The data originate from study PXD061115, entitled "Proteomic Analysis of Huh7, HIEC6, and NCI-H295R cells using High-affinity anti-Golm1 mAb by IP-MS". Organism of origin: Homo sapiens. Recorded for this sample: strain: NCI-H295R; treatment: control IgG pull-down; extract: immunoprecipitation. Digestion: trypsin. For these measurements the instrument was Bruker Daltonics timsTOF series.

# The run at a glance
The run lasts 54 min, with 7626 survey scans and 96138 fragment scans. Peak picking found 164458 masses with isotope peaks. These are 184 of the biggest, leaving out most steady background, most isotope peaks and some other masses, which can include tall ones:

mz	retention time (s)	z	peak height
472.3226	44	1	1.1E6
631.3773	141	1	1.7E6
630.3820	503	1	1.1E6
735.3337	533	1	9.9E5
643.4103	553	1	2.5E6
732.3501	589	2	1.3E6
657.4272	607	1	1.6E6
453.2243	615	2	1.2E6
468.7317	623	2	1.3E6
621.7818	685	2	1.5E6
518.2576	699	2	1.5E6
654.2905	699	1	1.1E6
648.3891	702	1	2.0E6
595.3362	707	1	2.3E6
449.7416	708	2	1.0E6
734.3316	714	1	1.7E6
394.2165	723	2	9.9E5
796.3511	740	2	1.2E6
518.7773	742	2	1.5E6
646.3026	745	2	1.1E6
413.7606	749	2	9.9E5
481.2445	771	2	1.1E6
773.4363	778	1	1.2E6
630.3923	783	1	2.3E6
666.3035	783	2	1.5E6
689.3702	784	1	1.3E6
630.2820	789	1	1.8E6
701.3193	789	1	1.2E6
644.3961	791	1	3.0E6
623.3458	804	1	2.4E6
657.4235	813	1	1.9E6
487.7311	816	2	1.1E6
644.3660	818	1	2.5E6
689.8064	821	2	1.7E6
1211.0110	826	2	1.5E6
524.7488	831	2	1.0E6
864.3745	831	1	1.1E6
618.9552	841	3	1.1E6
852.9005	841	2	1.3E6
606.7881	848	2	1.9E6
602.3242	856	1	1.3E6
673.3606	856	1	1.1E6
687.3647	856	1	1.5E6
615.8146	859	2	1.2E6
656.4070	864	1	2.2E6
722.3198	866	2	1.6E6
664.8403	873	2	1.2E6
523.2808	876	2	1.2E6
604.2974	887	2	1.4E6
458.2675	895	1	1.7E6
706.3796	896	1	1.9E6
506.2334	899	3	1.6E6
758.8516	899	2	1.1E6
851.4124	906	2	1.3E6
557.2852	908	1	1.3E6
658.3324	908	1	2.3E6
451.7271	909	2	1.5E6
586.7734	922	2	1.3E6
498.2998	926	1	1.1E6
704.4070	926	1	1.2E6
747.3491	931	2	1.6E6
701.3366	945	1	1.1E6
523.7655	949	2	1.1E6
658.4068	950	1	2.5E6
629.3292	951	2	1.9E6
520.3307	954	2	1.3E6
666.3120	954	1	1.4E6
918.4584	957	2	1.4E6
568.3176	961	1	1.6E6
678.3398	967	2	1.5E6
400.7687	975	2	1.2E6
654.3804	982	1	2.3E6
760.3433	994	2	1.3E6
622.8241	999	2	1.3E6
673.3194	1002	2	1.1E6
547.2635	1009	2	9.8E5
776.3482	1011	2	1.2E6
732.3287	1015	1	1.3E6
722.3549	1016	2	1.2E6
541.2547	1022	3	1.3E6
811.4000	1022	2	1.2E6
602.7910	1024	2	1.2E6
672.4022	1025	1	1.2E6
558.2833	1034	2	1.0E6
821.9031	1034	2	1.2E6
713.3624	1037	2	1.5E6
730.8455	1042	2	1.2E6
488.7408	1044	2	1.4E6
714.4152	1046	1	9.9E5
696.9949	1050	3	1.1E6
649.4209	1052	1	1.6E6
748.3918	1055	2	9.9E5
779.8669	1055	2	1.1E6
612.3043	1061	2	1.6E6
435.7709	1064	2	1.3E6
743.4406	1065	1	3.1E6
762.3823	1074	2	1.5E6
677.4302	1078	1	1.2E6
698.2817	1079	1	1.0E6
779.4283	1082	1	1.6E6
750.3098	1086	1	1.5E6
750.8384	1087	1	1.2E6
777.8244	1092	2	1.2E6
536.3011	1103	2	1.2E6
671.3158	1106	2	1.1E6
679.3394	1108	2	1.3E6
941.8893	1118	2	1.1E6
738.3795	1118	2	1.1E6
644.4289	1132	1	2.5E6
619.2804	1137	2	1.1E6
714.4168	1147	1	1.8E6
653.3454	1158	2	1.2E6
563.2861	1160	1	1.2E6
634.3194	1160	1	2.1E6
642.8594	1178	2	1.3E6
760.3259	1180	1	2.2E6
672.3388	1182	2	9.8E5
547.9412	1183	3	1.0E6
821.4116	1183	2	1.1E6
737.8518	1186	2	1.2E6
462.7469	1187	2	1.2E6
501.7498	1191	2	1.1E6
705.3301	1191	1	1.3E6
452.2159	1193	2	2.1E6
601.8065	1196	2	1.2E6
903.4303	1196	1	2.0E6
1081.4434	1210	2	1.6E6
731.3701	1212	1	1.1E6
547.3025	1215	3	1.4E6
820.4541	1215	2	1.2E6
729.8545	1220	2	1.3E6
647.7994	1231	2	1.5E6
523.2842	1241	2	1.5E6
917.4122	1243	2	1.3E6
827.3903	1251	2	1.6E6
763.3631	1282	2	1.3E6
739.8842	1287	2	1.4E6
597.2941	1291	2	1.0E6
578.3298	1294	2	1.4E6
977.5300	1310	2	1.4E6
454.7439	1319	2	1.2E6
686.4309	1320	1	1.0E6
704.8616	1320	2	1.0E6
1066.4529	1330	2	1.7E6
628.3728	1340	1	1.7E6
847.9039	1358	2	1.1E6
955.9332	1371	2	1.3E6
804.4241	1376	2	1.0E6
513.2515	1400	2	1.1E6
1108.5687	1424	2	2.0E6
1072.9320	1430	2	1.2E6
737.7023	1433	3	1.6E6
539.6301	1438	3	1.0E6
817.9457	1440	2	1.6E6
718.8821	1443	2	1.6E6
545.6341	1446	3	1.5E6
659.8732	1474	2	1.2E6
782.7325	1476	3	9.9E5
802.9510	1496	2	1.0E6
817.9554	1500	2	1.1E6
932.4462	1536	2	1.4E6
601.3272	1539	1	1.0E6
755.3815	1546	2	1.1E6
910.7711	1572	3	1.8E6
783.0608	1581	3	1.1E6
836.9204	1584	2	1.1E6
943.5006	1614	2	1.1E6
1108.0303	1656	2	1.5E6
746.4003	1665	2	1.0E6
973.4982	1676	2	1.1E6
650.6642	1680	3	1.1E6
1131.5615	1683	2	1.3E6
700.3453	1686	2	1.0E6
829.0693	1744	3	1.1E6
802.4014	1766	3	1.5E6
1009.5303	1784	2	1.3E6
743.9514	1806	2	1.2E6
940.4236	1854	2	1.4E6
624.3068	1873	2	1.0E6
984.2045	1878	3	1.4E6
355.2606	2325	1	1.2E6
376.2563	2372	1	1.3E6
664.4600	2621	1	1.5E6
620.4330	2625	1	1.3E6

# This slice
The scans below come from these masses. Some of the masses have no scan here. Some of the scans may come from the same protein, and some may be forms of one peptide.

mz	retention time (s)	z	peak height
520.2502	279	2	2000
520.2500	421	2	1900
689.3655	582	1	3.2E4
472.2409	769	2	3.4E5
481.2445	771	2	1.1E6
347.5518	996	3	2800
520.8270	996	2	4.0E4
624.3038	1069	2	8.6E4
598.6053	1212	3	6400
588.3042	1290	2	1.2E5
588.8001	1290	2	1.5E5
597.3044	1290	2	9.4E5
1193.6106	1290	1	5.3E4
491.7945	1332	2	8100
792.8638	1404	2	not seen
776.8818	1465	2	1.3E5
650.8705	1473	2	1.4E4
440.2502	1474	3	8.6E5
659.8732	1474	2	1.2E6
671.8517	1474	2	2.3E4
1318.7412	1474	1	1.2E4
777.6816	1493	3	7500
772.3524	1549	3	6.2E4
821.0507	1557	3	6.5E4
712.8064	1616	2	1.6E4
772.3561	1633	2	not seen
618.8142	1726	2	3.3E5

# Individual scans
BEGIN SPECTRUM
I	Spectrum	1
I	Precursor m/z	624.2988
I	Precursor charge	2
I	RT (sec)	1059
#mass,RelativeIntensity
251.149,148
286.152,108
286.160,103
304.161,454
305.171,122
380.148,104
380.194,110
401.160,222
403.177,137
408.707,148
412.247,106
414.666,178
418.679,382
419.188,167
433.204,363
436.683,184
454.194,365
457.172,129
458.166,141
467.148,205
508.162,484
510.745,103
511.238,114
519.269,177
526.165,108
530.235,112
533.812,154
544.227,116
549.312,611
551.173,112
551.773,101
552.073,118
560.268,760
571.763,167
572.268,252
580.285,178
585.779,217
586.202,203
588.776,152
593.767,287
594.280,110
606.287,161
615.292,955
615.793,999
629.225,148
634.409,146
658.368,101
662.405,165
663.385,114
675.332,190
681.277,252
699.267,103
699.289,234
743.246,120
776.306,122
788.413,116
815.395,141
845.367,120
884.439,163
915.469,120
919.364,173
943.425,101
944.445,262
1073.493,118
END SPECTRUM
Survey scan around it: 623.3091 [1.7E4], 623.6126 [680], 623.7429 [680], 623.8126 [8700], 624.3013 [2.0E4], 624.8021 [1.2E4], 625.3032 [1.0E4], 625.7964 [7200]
Fragment assignments:
304.161,y2
433.204,y3
586.202,y4
699.289,y5
418.679,y6^2+
454.194,y7^2+
510.745,y8^2+
560.268,y9^2+
588.776,y10^2+
412.247,b5
549.312,b6
662.405,b7
815.395,b8
944.445,b9
1073.493,b10
286.152,y2-H2O
681.277,y5-H2O
615.292,precursor-H2O^2+
615.793,precursor-NH3^2+
251.149,int HL
Putative peptide: AGVLAHLEEER and an aluminium ion in place of three protons (+23.958 Da), position not fixed by the fragments [very likely, 90%]

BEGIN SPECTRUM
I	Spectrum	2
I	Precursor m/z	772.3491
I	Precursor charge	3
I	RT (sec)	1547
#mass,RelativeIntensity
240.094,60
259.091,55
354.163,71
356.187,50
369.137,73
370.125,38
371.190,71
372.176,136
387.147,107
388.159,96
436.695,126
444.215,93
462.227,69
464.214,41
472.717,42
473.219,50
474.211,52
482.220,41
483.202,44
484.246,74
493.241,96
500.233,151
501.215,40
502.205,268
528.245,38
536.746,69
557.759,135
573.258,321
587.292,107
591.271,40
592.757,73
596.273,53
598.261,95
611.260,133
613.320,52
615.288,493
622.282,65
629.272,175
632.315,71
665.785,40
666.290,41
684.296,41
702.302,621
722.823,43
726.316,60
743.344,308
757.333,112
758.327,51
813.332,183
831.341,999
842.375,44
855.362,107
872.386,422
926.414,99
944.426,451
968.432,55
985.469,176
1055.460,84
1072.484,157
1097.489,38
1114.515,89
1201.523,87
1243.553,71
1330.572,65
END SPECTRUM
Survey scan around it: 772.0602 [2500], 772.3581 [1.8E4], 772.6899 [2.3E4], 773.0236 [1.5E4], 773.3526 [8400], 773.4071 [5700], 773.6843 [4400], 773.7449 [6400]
Fragment assignments: -
Putative peptide: none found

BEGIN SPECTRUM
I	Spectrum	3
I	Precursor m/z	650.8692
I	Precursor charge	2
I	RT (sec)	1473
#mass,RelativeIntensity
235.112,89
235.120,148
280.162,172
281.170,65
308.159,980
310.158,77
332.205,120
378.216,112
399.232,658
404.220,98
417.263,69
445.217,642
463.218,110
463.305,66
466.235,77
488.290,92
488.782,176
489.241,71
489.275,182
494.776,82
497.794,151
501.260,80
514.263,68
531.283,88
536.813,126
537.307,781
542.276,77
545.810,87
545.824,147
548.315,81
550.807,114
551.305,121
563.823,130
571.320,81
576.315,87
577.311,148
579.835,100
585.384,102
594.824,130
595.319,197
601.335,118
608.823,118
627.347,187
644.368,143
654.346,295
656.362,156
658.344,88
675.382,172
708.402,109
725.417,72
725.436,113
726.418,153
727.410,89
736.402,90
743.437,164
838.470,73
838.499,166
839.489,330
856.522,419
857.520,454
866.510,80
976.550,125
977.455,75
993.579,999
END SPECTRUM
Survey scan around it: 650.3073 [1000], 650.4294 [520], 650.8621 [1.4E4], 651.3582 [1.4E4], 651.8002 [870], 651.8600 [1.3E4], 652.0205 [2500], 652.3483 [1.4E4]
Fragment assignments:
531.283,y4
644.368,y5
743.437,y6
856.522,y7
993.579,y8
545.824,y9^2+
308.159,b3
445.217,b4
399.232,y3-NH3
514.263,y4-NH3
627.347,y5-NH3
726.418,y6-NH3
839.489,y7-NH3
976.550,y8-NH3
488.290,y8-H2O^2+
488.782,y8-NH3^2+
536.813,y9-H2O^2+
537.307,y9-NH3^2+
280.162,a3
235.120,int PH
675.382,int PHLVLD
857.520,y7 iso1
Putative peptide: LD[Dehydrated]PHLVLDQLR [very likely, 85%]; or something unlisted [long shot, 15%]

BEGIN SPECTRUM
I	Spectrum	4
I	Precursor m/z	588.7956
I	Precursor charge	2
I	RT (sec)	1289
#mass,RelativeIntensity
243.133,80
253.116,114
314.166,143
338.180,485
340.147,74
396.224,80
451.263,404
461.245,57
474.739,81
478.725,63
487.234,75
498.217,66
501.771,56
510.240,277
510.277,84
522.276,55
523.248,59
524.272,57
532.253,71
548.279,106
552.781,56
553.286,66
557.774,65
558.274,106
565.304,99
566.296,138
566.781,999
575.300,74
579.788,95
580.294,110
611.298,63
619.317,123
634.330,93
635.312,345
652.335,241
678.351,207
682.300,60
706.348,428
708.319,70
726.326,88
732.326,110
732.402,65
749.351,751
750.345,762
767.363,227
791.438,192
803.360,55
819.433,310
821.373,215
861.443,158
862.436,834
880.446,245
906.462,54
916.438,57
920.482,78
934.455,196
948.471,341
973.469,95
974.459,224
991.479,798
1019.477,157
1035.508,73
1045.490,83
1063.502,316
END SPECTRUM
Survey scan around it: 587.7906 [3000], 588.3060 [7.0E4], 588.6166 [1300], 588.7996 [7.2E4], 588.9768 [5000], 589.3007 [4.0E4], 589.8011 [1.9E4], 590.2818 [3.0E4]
Fragment assignments: -
Putative peptide: none found

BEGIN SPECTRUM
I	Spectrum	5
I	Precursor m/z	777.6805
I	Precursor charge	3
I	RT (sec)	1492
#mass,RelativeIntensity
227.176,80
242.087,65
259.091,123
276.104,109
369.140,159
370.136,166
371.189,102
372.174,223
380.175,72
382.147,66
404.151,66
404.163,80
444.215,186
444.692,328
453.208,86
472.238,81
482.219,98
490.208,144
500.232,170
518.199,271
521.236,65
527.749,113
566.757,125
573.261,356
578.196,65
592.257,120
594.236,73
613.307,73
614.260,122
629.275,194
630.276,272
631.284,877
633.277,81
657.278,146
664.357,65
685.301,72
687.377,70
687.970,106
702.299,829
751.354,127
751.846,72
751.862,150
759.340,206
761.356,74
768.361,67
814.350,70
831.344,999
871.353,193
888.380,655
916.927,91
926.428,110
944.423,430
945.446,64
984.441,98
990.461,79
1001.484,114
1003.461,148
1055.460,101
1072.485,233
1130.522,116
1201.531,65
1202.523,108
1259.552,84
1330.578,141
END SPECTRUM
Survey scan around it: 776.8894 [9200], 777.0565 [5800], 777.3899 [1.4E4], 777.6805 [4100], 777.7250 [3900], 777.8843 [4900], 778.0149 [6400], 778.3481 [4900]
Fragment assignments:
444.215,y4
573.261,y5
702.299,y6
831.344,y7
944.423,y8
1072.485,y9
1201.531,y10
1330.578,y11
276.104,b2
404.163,b3
518.199,b4
631.284,b5
759.340,b6
888.380,b7
1001.484,b8
1130.522,b9
1259.552,b10
926.428,y8-H2O
1055.460,y9-NH3
527.749,y9-H2O^2+
592.257,y10-H2O^2+
657.278,y11-NH3^2+
614.260,b5-NH3
871.353,b7-NH3
984.441,b8-NH3
490.208,a4
259.091,int EE
371.189,int IQE
372.174,int ELE
500.232,int QELE
Putative peptide: M[Oxidation]QQNIQELEEQLEEEES[Dehydrated]AR [toss-up, 55%]; or M[Oxidation]QQNIQELEEQLEEEE[Dehydrated]SAR [long shot, 30%]; or something unlisted [long shot, 15%]
Same sequence; the site is what is uncertain.

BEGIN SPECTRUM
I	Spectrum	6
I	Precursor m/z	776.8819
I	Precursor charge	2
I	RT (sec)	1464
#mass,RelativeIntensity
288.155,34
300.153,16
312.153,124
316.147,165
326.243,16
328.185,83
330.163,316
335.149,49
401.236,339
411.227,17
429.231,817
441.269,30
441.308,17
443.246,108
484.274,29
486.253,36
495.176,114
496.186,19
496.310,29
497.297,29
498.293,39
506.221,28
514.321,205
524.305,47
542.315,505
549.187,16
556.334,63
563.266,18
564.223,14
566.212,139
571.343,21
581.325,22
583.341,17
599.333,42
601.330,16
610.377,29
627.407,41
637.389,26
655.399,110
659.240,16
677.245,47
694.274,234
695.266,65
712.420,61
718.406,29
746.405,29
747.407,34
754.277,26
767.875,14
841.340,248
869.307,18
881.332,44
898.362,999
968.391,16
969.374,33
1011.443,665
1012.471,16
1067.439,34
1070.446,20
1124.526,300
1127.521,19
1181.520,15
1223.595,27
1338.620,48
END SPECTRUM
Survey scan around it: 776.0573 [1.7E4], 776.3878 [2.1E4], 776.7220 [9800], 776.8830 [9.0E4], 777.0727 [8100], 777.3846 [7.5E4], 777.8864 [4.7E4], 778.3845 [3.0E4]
Fragment assignments:
335.149,y2
495.176,y3
566.212,y4
694.274,y5
841.340,y6
898.362,y7
1011.443,y8
506.221,y8^2+
1124.526,y9
1223.595,y10
1338.620,y11
330.163,b3
429.231,b4
542.315,b5
655.399,b6
712.420,b7
549.187,y4-NH3
677.245,y5-NH3
881.332,y7-NH3
312.153,b3-H2O
524.305,b5-H2O
637.389,b6-H2O
401.236,a4
514.321,a5
627.407,a6
767.875,precursor-H2O^2+
316.147,int TDV
326.243,int VII
328.185,int DVI
441.269,int DVII
Putative peptide: ITDVIIGFQAC[Carbamidomethyl]C[Carbamidomethyl]R [near certain, 99%]

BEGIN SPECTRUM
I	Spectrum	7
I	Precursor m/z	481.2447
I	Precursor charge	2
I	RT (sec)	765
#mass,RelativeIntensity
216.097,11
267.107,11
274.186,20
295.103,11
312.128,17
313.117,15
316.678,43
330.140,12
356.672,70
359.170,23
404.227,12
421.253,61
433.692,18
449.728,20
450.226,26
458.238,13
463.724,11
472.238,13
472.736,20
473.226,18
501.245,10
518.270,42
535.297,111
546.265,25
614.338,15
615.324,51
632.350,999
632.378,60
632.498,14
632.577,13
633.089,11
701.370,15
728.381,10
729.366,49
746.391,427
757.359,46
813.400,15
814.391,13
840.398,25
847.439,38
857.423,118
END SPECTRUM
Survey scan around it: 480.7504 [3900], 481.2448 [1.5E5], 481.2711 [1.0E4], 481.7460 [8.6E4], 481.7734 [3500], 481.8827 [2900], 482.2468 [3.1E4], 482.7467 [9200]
Fragment assignments:
274.186,y2
421.253,y3
535.297,y4
632.350,y5
316.678,y5^2+
746.391,y6
847.439,y7
216.097,b2
330.140,b3
404.227,y3-NH3
518.270,y4-NH3
615.324,y5-NH3
729.366,y6-NH3
312.128,b3-H2O
313.117,b3-NH3
472.238,precursor-H2O^2+
472.736,precursor-NH3^2+
359.170,int PNF
458.238,int PNFV
Putative peptide: NTNPNFVR [near certain, 99%]

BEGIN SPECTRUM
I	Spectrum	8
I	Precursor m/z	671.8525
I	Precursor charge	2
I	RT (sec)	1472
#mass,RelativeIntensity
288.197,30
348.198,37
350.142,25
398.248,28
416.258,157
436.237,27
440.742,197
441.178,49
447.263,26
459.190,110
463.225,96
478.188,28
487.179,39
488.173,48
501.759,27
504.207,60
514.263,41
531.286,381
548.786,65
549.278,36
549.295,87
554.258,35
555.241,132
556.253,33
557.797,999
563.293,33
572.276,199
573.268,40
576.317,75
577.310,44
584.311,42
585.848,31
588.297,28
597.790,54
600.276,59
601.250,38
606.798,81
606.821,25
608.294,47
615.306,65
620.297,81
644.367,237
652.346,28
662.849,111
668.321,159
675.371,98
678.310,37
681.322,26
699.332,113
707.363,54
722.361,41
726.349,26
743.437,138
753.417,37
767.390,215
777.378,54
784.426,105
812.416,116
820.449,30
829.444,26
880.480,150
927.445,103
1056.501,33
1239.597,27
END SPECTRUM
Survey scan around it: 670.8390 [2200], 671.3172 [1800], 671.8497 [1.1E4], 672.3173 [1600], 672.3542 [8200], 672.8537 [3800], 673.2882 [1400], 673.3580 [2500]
Fragment assignments: -
Putative peptide: unidentified

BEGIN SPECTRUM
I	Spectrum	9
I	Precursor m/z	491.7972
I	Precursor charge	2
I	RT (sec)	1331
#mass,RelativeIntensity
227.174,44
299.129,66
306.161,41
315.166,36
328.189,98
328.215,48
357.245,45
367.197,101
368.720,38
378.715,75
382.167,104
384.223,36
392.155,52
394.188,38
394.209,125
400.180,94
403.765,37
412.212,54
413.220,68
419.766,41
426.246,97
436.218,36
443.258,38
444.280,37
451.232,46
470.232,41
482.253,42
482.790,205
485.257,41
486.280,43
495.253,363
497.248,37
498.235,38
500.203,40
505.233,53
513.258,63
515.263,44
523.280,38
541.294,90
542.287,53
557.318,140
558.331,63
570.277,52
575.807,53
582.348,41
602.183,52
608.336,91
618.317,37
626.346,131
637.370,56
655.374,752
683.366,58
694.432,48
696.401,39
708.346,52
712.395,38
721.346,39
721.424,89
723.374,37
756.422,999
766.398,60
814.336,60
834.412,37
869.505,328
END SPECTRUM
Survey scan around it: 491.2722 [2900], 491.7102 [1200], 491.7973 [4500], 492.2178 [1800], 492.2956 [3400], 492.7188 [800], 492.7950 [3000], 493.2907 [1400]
Fragment assignments:
357.245,y3
444.280,y4
655.374,y6
328.189,y6^2+
756.422,y7
378.715,y7^2+
869.505,y8
227.174,b2
626.346,b6
541.294,y5-NH3
637.370,y6-H2O
426.246,y8-H2O^2+
608.336,b6-H2O
721.424,b7-H2O
482.790,precursor-H2O^2+
315.166,int NSI
400.180,int TPNS
Putative peptide: ILTPNSIPK [near certain, 99%]

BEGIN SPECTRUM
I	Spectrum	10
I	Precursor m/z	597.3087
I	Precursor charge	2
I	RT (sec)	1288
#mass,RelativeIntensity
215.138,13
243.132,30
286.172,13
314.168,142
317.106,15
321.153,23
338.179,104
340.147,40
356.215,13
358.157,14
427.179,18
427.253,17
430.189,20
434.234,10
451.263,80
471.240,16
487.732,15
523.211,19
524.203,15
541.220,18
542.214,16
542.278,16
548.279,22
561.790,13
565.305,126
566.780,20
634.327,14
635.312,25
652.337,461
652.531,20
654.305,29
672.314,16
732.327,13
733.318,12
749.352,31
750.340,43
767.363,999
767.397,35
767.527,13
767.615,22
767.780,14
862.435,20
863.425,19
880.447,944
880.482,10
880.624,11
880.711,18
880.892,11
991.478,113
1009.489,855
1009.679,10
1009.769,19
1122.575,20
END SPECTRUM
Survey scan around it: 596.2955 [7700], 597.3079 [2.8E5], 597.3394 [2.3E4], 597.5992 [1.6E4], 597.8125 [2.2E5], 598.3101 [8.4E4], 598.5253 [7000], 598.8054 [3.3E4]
Fragment assignments:
338.179,y2
451.263,y3
565.305,y4
652.337,y5
767.363,y6
880.447,y7
1009.489,y8
1122.575,y9
561.790,y9^2+
314.168,b3
427.253,b4
542.278,b5
321.153,y2-NH3
434.234,y3-NH3
548.279,y4-NH3
634.327,y5-H2O
635.312,y5-NH3
749.352,y6-H2O
750.340,y6-NH3
862.435,y7-H2O
863.425,y7-NH3
991.478,y8-H2O
286.172,a3
215.138,int LE-CO
243.132,int LE
317.106,int DSN
340.147,int ELD-H2O
356.215,int LEL
358.157,int ELD
430.189,int LDSN
471.240,int LELD
Putative peptide: ALELDSNLYR [near certain, 99%]

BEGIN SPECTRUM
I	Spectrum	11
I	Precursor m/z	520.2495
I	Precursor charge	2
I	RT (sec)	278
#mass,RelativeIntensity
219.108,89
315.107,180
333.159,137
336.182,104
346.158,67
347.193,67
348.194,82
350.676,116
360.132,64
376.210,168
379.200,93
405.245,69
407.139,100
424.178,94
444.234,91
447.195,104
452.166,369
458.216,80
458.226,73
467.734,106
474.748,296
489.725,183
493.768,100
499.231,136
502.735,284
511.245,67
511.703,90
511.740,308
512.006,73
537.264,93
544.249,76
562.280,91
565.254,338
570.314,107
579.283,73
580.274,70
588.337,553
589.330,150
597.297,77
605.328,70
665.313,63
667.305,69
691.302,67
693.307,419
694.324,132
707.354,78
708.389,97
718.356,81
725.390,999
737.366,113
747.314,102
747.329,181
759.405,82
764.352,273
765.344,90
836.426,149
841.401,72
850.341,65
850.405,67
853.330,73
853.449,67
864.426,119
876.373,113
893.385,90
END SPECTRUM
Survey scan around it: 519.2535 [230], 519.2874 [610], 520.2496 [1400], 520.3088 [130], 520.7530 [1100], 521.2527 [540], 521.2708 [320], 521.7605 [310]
Fragment assignments:
347.193,y3
588.337,y5
725.390,y6
853.449,y7
315.107,b2
452.166,b3
565.254,b4
693.307,b5
764.352,b6
893.385,b7
447.195,b7^2+
458.226,y4-NH3
570.314,y5-H2O
836.426,y7-NH3
747.329,b6-NH3
876.373,b7-NH3
424.178,a3
665.313,a5
511.245,precursor-H2O^2+
511.740,precursor-NH3^2+
Putative peptide: [Delta:H(2)C(2)]-C[Carbamidomethyl]QHLQAEK [very likely, 90%]

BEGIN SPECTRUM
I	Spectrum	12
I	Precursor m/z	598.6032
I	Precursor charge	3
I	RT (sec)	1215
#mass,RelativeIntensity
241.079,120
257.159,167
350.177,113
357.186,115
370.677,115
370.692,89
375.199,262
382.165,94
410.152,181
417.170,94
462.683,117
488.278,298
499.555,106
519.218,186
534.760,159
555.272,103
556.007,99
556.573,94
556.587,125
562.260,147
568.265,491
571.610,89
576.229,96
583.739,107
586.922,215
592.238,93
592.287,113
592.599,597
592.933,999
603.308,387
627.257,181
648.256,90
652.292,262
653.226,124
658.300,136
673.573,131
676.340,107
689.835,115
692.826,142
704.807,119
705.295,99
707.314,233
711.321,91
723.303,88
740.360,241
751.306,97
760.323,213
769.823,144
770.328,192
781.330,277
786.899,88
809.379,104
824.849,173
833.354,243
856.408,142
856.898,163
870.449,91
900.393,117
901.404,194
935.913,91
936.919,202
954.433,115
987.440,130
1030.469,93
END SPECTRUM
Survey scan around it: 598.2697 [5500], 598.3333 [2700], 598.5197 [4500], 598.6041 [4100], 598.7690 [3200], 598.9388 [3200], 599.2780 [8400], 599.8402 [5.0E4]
Fragment assignments:
375.199,y3
488.278,y4
603.308,y5
740.360,y6
370.692,y6^2+
900.393,y7
583.739,y9^2+
648.256,y10^2+
704.807,y11^2+
833.354,y13^2+
257.159,b2
781.330,b6
357.186,y3-H2O
760.323,y12-H2O^2+
824.849,y13-NH3^2+
382.165,b6-H2O^2+
519.218,b8-NH3^2+
592.599,precursor-H2O^3+
592.933,precursor-NH3^3+
Putative peptide: KQELEEIC[Carbamidomethyl]HDLEAR + an aluminium ion in place of three protons (+23.958 Da) (site open) [very likely, 90%]

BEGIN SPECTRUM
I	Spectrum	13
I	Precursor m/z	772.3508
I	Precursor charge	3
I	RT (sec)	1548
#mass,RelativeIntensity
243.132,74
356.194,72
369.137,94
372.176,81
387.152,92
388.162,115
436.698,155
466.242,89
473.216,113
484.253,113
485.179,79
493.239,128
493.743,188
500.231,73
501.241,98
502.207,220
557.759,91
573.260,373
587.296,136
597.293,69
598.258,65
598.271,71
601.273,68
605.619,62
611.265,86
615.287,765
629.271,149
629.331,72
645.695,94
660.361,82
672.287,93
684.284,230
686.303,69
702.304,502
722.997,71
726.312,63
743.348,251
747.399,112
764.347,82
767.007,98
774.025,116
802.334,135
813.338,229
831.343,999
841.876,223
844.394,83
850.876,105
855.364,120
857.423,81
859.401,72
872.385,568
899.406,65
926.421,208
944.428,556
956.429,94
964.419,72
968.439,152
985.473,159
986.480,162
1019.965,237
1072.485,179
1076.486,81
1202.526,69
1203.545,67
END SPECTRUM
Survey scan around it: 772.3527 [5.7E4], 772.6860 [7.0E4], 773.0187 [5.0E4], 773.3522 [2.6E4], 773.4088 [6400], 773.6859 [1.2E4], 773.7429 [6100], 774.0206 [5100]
Fragment assignments:
573.260,y5
702.304,y6
831.343,y7
944.428,y8
1072.485,y9
601.273,y10^2+
850.876,y14^2+
388.162,b3
502.207,b4
615.287,b5
743.348,b6
872.385,b7
985.473,b8
684.284,y6-H2O
813.338,y7-H2O
926.421,y8-H2O
841.876,y14-H2O^2+
1019.965,y17-NH3^2+
485.179,b4-NH3
598.271,b5-NH3
726.312,b6-NH3
855.364,b7-NH3
968.439,b8-NH3
587.296,a5
844.394,a7
243.132,int EL
356.194,int QNI
369.137,int EEQ-H2O
372.176,int ELE
387.152,int EEQ
484.253,int QQNI
500.231,int QELE
986.480,b8 iso1
Putative peptide: MQQNIQELEEQLEEEES[Dehydrated]AR [toss-up, 40%]; or MQQNIQELEEQLEEE[Dehydrated]ESAR [long shot, 20%]; or MQQNIQELEEQLEEEE[Dehydrated]SAR [long shot, 20%]
Same sequence; the site is what is uncertain.

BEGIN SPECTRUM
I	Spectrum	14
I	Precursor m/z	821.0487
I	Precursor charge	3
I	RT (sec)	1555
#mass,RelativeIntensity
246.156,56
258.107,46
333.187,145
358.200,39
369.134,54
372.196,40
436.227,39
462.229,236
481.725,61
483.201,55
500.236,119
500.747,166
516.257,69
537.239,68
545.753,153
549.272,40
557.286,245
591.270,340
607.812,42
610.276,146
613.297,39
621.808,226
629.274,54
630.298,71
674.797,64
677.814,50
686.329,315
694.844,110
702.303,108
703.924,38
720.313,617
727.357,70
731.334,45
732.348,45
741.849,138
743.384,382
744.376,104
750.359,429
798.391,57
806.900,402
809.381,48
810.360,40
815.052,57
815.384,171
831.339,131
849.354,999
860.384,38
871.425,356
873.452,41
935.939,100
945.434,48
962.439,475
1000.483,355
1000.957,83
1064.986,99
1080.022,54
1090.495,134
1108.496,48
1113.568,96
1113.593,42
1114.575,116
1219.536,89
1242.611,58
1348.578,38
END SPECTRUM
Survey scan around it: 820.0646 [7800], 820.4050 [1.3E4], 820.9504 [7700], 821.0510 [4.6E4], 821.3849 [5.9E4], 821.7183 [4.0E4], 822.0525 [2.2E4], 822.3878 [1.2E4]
Fragment assignments:
246.156,y2
333.187,y3
462.229,y4
591.270,y5
720.313,y6
849.354,y7
962.439,y8
481.725,y8^2+
1090.495,y9
545.753,y9^2+
1219.536,y10
610.276,y10^2+
1348.578,y11
674.797,y11^2+
731.334,y12^2+
516.257,b4
630.298,b5
743.384,b6
372.196,b6^2+
436.227,b7^2+
1000.483,b8
500.747,b8^2+
1113.568,b9
557.286,b9^2+
1242.611,b10
621.808,b10^2+
686.329,b11^2+
750.359,b12^2+
806.900,b13^2+
871.425,b14^2+
935.939,b15^2+
1064.986,b17^2+
1108.496,b18^2+
702.303,y6-H2O
831.339,y7-H2O
537.239,y9-NH3^2+
613.297,b10-NH3^2+
677.814,b11-NH3^2+
741.849,b12-NH3^2+
798.391,b13-NH3^2+
815.052,precursor-H2O^3+
815.384,precursor-NH3^3+
258.107,int QE
500.236,int QELE
1114.575,b9 iso1
Putative peptide: KMQQNIQELEEQLEEEESAR [near certain, 99%]

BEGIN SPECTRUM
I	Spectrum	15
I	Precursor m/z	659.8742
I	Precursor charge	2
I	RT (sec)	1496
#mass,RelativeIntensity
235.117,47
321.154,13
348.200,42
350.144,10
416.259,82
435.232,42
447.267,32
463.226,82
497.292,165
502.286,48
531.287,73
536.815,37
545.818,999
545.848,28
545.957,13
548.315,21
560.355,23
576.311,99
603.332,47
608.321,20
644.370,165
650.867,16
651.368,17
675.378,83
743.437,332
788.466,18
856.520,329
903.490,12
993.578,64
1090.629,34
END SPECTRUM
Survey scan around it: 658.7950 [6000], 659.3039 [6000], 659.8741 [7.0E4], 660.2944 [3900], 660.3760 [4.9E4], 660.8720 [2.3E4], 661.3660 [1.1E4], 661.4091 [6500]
Relative to scan 3, this peptide measures about 18.01 Da heavier. Recurring here: scan 3's y4, y5, y6, y7, y8 and y9^2+. Moved by the same mass: that scan's b4 to 463.226.
Fragment assignments:
416.259,y3
531.287,y4
644.370,y5
743.437,y6
856.520,y7
993.578,y8
497.292,y8^2+
1090.629,y9
545.818,y9^2+
603.332,y10^2+
463.226,b4
576.311,b5
675.378,b6
788.466,b7
903.490,b8
536.815,y9-H2O^2+
435.232,a4
548.315,a5
650.867,precursor-H2O^2+
235.117,int PH
348.200,int PHL
350.144,int DPH
447.267,int PHLV
560.355,int PHLVL
651.368,precursor-H2O^2+ iso1
Putative peptide: LDPHLVLDQLR [near certain, 99%]

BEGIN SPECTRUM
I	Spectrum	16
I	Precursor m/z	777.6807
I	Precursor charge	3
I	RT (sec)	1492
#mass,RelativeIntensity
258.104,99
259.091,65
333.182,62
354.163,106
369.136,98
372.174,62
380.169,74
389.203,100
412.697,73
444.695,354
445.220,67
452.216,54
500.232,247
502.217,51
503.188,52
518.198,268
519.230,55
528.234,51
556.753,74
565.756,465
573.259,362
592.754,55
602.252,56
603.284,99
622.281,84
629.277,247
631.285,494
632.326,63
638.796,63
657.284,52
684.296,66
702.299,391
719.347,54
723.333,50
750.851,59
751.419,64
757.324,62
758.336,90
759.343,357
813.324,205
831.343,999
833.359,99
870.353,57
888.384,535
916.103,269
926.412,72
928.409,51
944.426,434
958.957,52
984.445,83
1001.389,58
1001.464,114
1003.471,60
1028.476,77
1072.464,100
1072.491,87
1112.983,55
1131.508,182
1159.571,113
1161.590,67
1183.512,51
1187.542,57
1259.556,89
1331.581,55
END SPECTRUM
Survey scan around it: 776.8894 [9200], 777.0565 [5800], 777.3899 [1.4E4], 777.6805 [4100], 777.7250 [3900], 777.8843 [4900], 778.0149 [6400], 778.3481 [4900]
Fragment assignments:
333.182,y3
573.259,y5
702.299,y6
831.343,y7
944.426,y8
1072.491,y9
1028.476,y17^2+
518.198,b4
631.285,b5
759.343,b6
888.384,b7
1001.464,b8
1259.556,b10
684.296,y6-H2O
813.324,y7-H2O
926.412,y8-H2O
528.234,y9-NH3^2+
1183.512,y10-H2O
592.754,y10-NH3^2+
657.284,y11-NH3^2+
984.445,b8-NH3
259.091,int EE
354.163,int ELE-H2O
372.174,int ELE
500.232,int QELE
Putative peptide: M[Oxidation]QQNIQELEEQLEEE[Dehydrated]ESAR [long shot, 35%]; or M[Oxidation]QQNIQELEEQLEEEE[Dehydrated]SAR [long shot, 35%]; or M[Oxidation]QQNIQELEEQLEEEES[Dehydrated]AR [long shot, 15%]
Same sequence; the site is what is uncertain.

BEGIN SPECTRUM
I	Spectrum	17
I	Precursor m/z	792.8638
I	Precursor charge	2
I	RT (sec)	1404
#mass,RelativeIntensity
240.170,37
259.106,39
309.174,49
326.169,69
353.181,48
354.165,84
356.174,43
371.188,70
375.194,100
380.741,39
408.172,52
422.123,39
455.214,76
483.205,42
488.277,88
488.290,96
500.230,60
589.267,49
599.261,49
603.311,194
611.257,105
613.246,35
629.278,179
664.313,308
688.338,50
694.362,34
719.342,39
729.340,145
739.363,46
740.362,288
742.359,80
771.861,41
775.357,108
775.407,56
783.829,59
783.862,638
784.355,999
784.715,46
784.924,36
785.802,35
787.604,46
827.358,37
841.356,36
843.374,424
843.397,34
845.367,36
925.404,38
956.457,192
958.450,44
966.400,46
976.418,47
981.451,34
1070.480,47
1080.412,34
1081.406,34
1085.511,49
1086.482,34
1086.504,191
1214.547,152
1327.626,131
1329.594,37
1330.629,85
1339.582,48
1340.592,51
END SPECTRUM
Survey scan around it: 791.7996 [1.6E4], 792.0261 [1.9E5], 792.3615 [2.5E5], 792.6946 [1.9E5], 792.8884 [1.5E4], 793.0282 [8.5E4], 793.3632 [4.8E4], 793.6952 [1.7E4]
Relative to scan 12, the neutral mass is about 209.07 Da lighter. Shared peaks include scan 12's y3, y4, y5 and y6.
Fragment assignments:
375.194,y3
488.277,y4
603.311,y5
740.362,y6
843.374,y7
956.457,y8
1085.511,y9
1214.547,y10
1327.626,y11
664.313,y11^2+
371.188,b3
500.230,b4
629.278,b5
742.359,b6
845.367,b7
1339.582,b11
599.261,y10-NH3^2+
353.181,b3-H2O
354.165,b3-NH3
483.205,b4-NH3
611.257,b5-H2O
827.358,b7-H2O
1080.412,b9-NH3
783.862,precursor-H2O^2+
784.355,precursor-NH3^2+
1081.406,b9-NH3 iso1
1340.592,b11 iso1
Putative peptide: QELEEICHDLEAR [near certain, 99%]

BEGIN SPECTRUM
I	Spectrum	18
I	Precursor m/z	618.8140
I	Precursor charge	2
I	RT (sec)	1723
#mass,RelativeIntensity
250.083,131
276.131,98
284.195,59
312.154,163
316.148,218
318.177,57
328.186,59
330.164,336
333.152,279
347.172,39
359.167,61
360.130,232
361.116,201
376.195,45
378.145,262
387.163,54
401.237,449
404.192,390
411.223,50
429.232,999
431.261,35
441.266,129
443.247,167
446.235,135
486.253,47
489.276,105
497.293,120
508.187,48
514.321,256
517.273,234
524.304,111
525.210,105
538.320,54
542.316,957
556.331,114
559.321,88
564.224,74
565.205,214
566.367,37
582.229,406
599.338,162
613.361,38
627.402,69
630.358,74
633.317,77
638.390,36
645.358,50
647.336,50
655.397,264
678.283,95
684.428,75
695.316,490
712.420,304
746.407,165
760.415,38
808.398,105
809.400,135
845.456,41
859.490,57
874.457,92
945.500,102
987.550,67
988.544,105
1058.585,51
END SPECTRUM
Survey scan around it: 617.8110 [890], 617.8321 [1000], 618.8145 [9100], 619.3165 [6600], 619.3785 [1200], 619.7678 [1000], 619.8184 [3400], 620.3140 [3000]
Against scan 6, this peptide measures about 316.14 Da lighter. Shared peaks include that scan's b3, b4, b5, b6 and b7. Moved by the same mass: that scan's y4 to 250.083 (y2 here), y5 to 378.145 (y3 here), y6 to 525.210 (y4 here), y7 to 582.229 (y5 here), y8 to 695.316 (y6 here).
Fragment assignments:
250.083,y2
378.145,y3
525.210,y4
582.229,y5
695.316,y6
808.398,y7
330.164,b3
429.232,b4
542.316,b5
655.397,b6
712.420,b7
859.490,b8
987.550,b9
1058.585,b10
360.130,y3-H2O
361.116,y3-NH3
508.187,y4-NH3
565.205,y5-NH3
678.283,y6-NH3
312.154,b3-H2O
411.223,b4-H2O
524.304,b5-H2O
401.237,a4
514.321,a5
627.402,a6
684.428,a7
276.131,int FQ
284.195,int IIG
316.148,int TDV
318.177,int IGF
328.186,int DVI
333.152,int GFQ
347.172,int FQA
404.192,int GFQA
431.261,int IIGF
441.266,int DVII
446.235,int IGFQ
Putative peptide: ITDVIIGFQAC[Carbamidomethyl] [near certain, 99%]

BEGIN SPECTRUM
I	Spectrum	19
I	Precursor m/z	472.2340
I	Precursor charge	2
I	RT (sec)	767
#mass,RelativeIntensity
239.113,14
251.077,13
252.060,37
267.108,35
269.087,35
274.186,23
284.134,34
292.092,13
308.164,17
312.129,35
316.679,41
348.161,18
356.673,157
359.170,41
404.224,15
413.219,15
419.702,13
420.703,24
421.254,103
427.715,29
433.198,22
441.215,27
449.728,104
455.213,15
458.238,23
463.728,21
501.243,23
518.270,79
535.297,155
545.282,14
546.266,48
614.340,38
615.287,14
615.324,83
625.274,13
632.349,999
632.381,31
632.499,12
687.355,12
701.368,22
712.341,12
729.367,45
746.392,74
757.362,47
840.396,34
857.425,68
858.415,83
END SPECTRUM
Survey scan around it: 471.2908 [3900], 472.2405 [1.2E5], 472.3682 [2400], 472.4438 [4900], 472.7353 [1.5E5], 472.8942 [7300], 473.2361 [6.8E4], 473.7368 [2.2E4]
Relative to scan 7, this peptide measures about 18.02 Da lighter. Recurring here: that scan's y2, y3, y4, y5, y5^2+ and y6.
Fragment assignments:
274.186,y2
421.254,y3
535.297,y4
632.349,y5
316.679,y5^2+
746.392,y6
312.129,b3
404.224,y3-NH3
518.270,y4-NH3
615.324,y5-NH3
308.164,y5-NH3^2+
729.367,y6-NH3
284.134,a3
463.728,precursor-NH3^2+
359.170,int PNF
458.238,int PNFV
Putative peptide: NT[Dehydrated]NPNFVR [very likely, 90%]

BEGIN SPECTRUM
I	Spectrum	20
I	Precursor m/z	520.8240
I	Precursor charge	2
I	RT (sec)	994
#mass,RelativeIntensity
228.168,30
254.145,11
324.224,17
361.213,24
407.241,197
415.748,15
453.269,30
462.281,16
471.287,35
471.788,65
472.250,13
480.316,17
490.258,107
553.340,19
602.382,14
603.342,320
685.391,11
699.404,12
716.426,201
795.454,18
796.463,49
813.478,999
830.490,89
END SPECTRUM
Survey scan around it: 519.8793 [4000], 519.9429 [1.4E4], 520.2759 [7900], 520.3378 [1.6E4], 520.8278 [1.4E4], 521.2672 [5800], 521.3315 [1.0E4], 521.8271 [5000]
Fragment assignments:
361.213,y3
490.258,y4
603.342,y5
716.426,y6
813.478,y7
407.241,y7^2+
471.287,y8^2+
228.168,b2
472.250,y4-H2O
699.404,y6-NH3
795.454,y7-H2O
796.463,y7-NH3
462.281,y8-H2O^2+
324.224,int PLL
453.269,int PLLQ[Deamidated]
Putative peptide: VKPLLQ[Deamidated]VSR [near certain, 99%]

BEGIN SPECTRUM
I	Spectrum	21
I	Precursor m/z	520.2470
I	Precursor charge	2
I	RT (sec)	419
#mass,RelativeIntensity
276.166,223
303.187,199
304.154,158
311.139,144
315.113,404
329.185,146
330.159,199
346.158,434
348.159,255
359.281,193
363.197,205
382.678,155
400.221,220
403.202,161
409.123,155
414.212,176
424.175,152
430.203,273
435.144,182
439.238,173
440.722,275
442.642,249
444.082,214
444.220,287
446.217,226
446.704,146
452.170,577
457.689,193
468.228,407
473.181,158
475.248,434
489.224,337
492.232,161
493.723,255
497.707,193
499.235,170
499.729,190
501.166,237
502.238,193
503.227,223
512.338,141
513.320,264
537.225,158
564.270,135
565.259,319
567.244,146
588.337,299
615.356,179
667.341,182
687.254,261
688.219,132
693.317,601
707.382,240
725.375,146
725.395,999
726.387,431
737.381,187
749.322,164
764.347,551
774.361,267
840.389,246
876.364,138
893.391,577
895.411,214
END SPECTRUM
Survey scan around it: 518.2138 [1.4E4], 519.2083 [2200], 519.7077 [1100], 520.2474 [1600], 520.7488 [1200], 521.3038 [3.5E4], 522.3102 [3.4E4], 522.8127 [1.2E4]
The same precursor as scan 11, but 2 min later. The peaks in common include that scan's b2, b3, b4, b5, b6, b7, y5 and y6.
Fragment assignments:
475.248,y4
588.337,y5
725.395,y6
363.197,y6^2+
315.113,b2
452.170,b3
565.259,b4
693.317,b5
764.347,b6
382.678,b6^2+
893.391,b7
329.185,y3-H2O
707.382,y6-H2O
435.144,b3-NH3
876.364,b7-NH3
424.175,a3
Putative peptide: [Delta:H(2)C(2)]-C[Carbamidomethyl]QHLQAEK [likely, 75%]; or something unlisted [long shot, 25%]

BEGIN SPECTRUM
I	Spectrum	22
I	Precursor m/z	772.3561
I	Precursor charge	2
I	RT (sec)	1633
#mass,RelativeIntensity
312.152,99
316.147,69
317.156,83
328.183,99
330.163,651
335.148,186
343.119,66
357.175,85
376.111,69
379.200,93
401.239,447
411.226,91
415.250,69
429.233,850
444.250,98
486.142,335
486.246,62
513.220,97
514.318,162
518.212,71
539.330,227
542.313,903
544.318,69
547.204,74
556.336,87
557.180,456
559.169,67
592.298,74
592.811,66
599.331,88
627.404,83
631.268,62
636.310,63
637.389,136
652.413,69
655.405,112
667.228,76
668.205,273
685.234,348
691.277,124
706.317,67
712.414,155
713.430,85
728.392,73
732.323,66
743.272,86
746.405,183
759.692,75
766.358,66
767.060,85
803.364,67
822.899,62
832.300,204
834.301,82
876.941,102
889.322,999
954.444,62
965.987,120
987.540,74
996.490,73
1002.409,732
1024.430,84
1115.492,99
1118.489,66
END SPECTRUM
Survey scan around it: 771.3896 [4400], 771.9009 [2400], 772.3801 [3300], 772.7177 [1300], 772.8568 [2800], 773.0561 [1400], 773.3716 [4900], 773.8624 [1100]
Against scan 6, the neutral mass is about 9.05 Da lighter. The peaks in common include that scan's b3, b4, b5, b6, b7 and y2. Shifted by that mass: that scan's y5 to 685.234, y6 to 832.300, y7 to 889.322, y8 to 1002.409, y9 to 1115.492.
Fragment assignments:
335.148,y2
486.142,y3
557.180,y4
685.234,y5
832.300,y6
889.322,y7
1002.409,y8
1115.492,y9
330.163,b3
429.233,b4
542.313,b5
655.405,b6
712.414,b7
987.540,b9
668.205,y5-NH3
312.152,b3-H2O
411.226,b4-H2O
637.389,b6-H2O
401.239,a4
514.318,a5
627.404,a6
316.147,int TDV
328.183,int DVI
Putative peptide: ITDVIIGFQAC[Trioxidation]C[Carbamidomethyl]R [very likely, 90%]

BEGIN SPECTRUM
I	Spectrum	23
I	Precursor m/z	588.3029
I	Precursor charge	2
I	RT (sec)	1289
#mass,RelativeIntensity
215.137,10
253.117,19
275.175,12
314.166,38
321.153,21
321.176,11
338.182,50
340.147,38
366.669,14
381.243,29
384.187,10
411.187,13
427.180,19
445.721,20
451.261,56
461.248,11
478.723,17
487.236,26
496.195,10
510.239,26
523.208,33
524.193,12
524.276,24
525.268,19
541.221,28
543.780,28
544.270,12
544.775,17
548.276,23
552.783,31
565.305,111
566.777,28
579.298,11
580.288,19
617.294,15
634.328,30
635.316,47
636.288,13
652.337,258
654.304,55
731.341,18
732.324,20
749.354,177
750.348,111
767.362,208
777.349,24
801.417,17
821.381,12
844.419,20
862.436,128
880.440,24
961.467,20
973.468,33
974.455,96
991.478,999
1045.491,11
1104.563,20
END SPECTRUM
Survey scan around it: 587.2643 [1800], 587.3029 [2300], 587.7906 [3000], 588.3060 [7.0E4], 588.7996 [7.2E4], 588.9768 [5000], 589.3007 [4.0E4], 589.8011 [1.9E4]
Fragment assignments: -
Putative peptide: unassigned

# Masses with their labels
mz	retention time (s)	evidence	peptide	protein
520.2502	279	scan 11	[Delta:H(2)C(2)]-C[Carbamidomethyl]QHLQAEK	MYH9
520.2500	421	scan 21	[Delta:H(2)C(2)]-C[Carbamidomethyl]QHLQAEK (uncertain)	MYH9, if the peptide is right
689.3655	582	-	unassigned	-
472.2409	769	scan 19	NT[Dehydrated]NPNFVR	MYH9 (or a close relative)
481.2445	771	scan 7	NTNPNFVR	MYH9 (or a close relative)
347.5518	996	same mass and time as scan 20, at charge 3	VKPLLQ[Deamidated]VSR	MYH9
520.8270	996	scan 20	VKPLLQ[Deamidated]VSR	MYH9
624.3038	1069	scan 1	AGVLAHLEEER with an aluminium ion in place of three protons (+23.958 Da) (unlocalised)	MYH9 (or a close relative)
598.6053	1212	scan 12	KQELEEIC[Carbamidomethyl]HDLEAR plus an aluminium ion in place of three protons (+23.958 Da), site not determined	MYH9
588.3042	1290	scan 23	unassigned	-
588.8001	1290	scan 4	unassigned	-
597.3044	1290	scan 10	ALELDSNLYR	MYH9
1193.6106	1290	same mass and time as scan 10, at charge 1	ALELDSNLYR	MYH9
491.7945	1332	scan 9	ILTPNSIPK	MYH9
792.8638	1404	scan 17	QELEEICHDLEAR	MYH9
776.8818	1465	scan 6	ITDVIIGFQAC[Carbamidomethyl]C[Carbamidomethyl]R	MYH9
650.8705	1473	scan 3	LD[Dehydrated]PHLVLDQLR	MYH9 (or a close relative)
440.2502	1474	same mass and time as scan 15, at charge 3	LDPHLVLDQLR	MYH9 (or a close relative)
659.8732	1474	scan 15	LDPHLVLDQLR	MYH9 (or a close relative)
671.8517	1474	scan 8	unassigned	-
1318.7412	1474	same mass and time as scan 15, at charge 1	LDPHLVLDQLR	MYH9 (or a close relative)
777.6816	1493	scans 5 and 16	M[Oxidation]QQNIQELEEQLEEEES[Dehydrated]AR (site uncertain)	MYH9
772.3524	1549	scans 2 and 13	MQQNIQELEEQLEEEES[Dehydrated]AR (site uncertain)	MYH9
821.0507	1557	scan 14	KMQQNIQELEEQLEEEESAR	MYH9
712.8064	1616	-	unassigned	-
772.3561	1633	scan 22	ITDVIIGFQAC[Trioxidation]C[Carbamidomethyl]R	MYH9
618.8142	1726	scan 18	ITDVIIGFQAC[Carbamidomethyl]	MYH9

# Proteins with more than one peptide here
- Scans 1, 3, 5, 6, 7, 9, 10, 11, 12, 13, 14, 15, 16, 17, 18, 19, 20 and 22: 13 peptides of Myosin-9 (MYH9, P35579). These scans cover residues 663-670, 683-693, 723-731, 746-755, 765-775, 779-791, 834-842, 910-923, 931-938 and 940-959 of its 1960 residues. 3 of the peptides could also come from a close relative. Scan 21 may belong here too.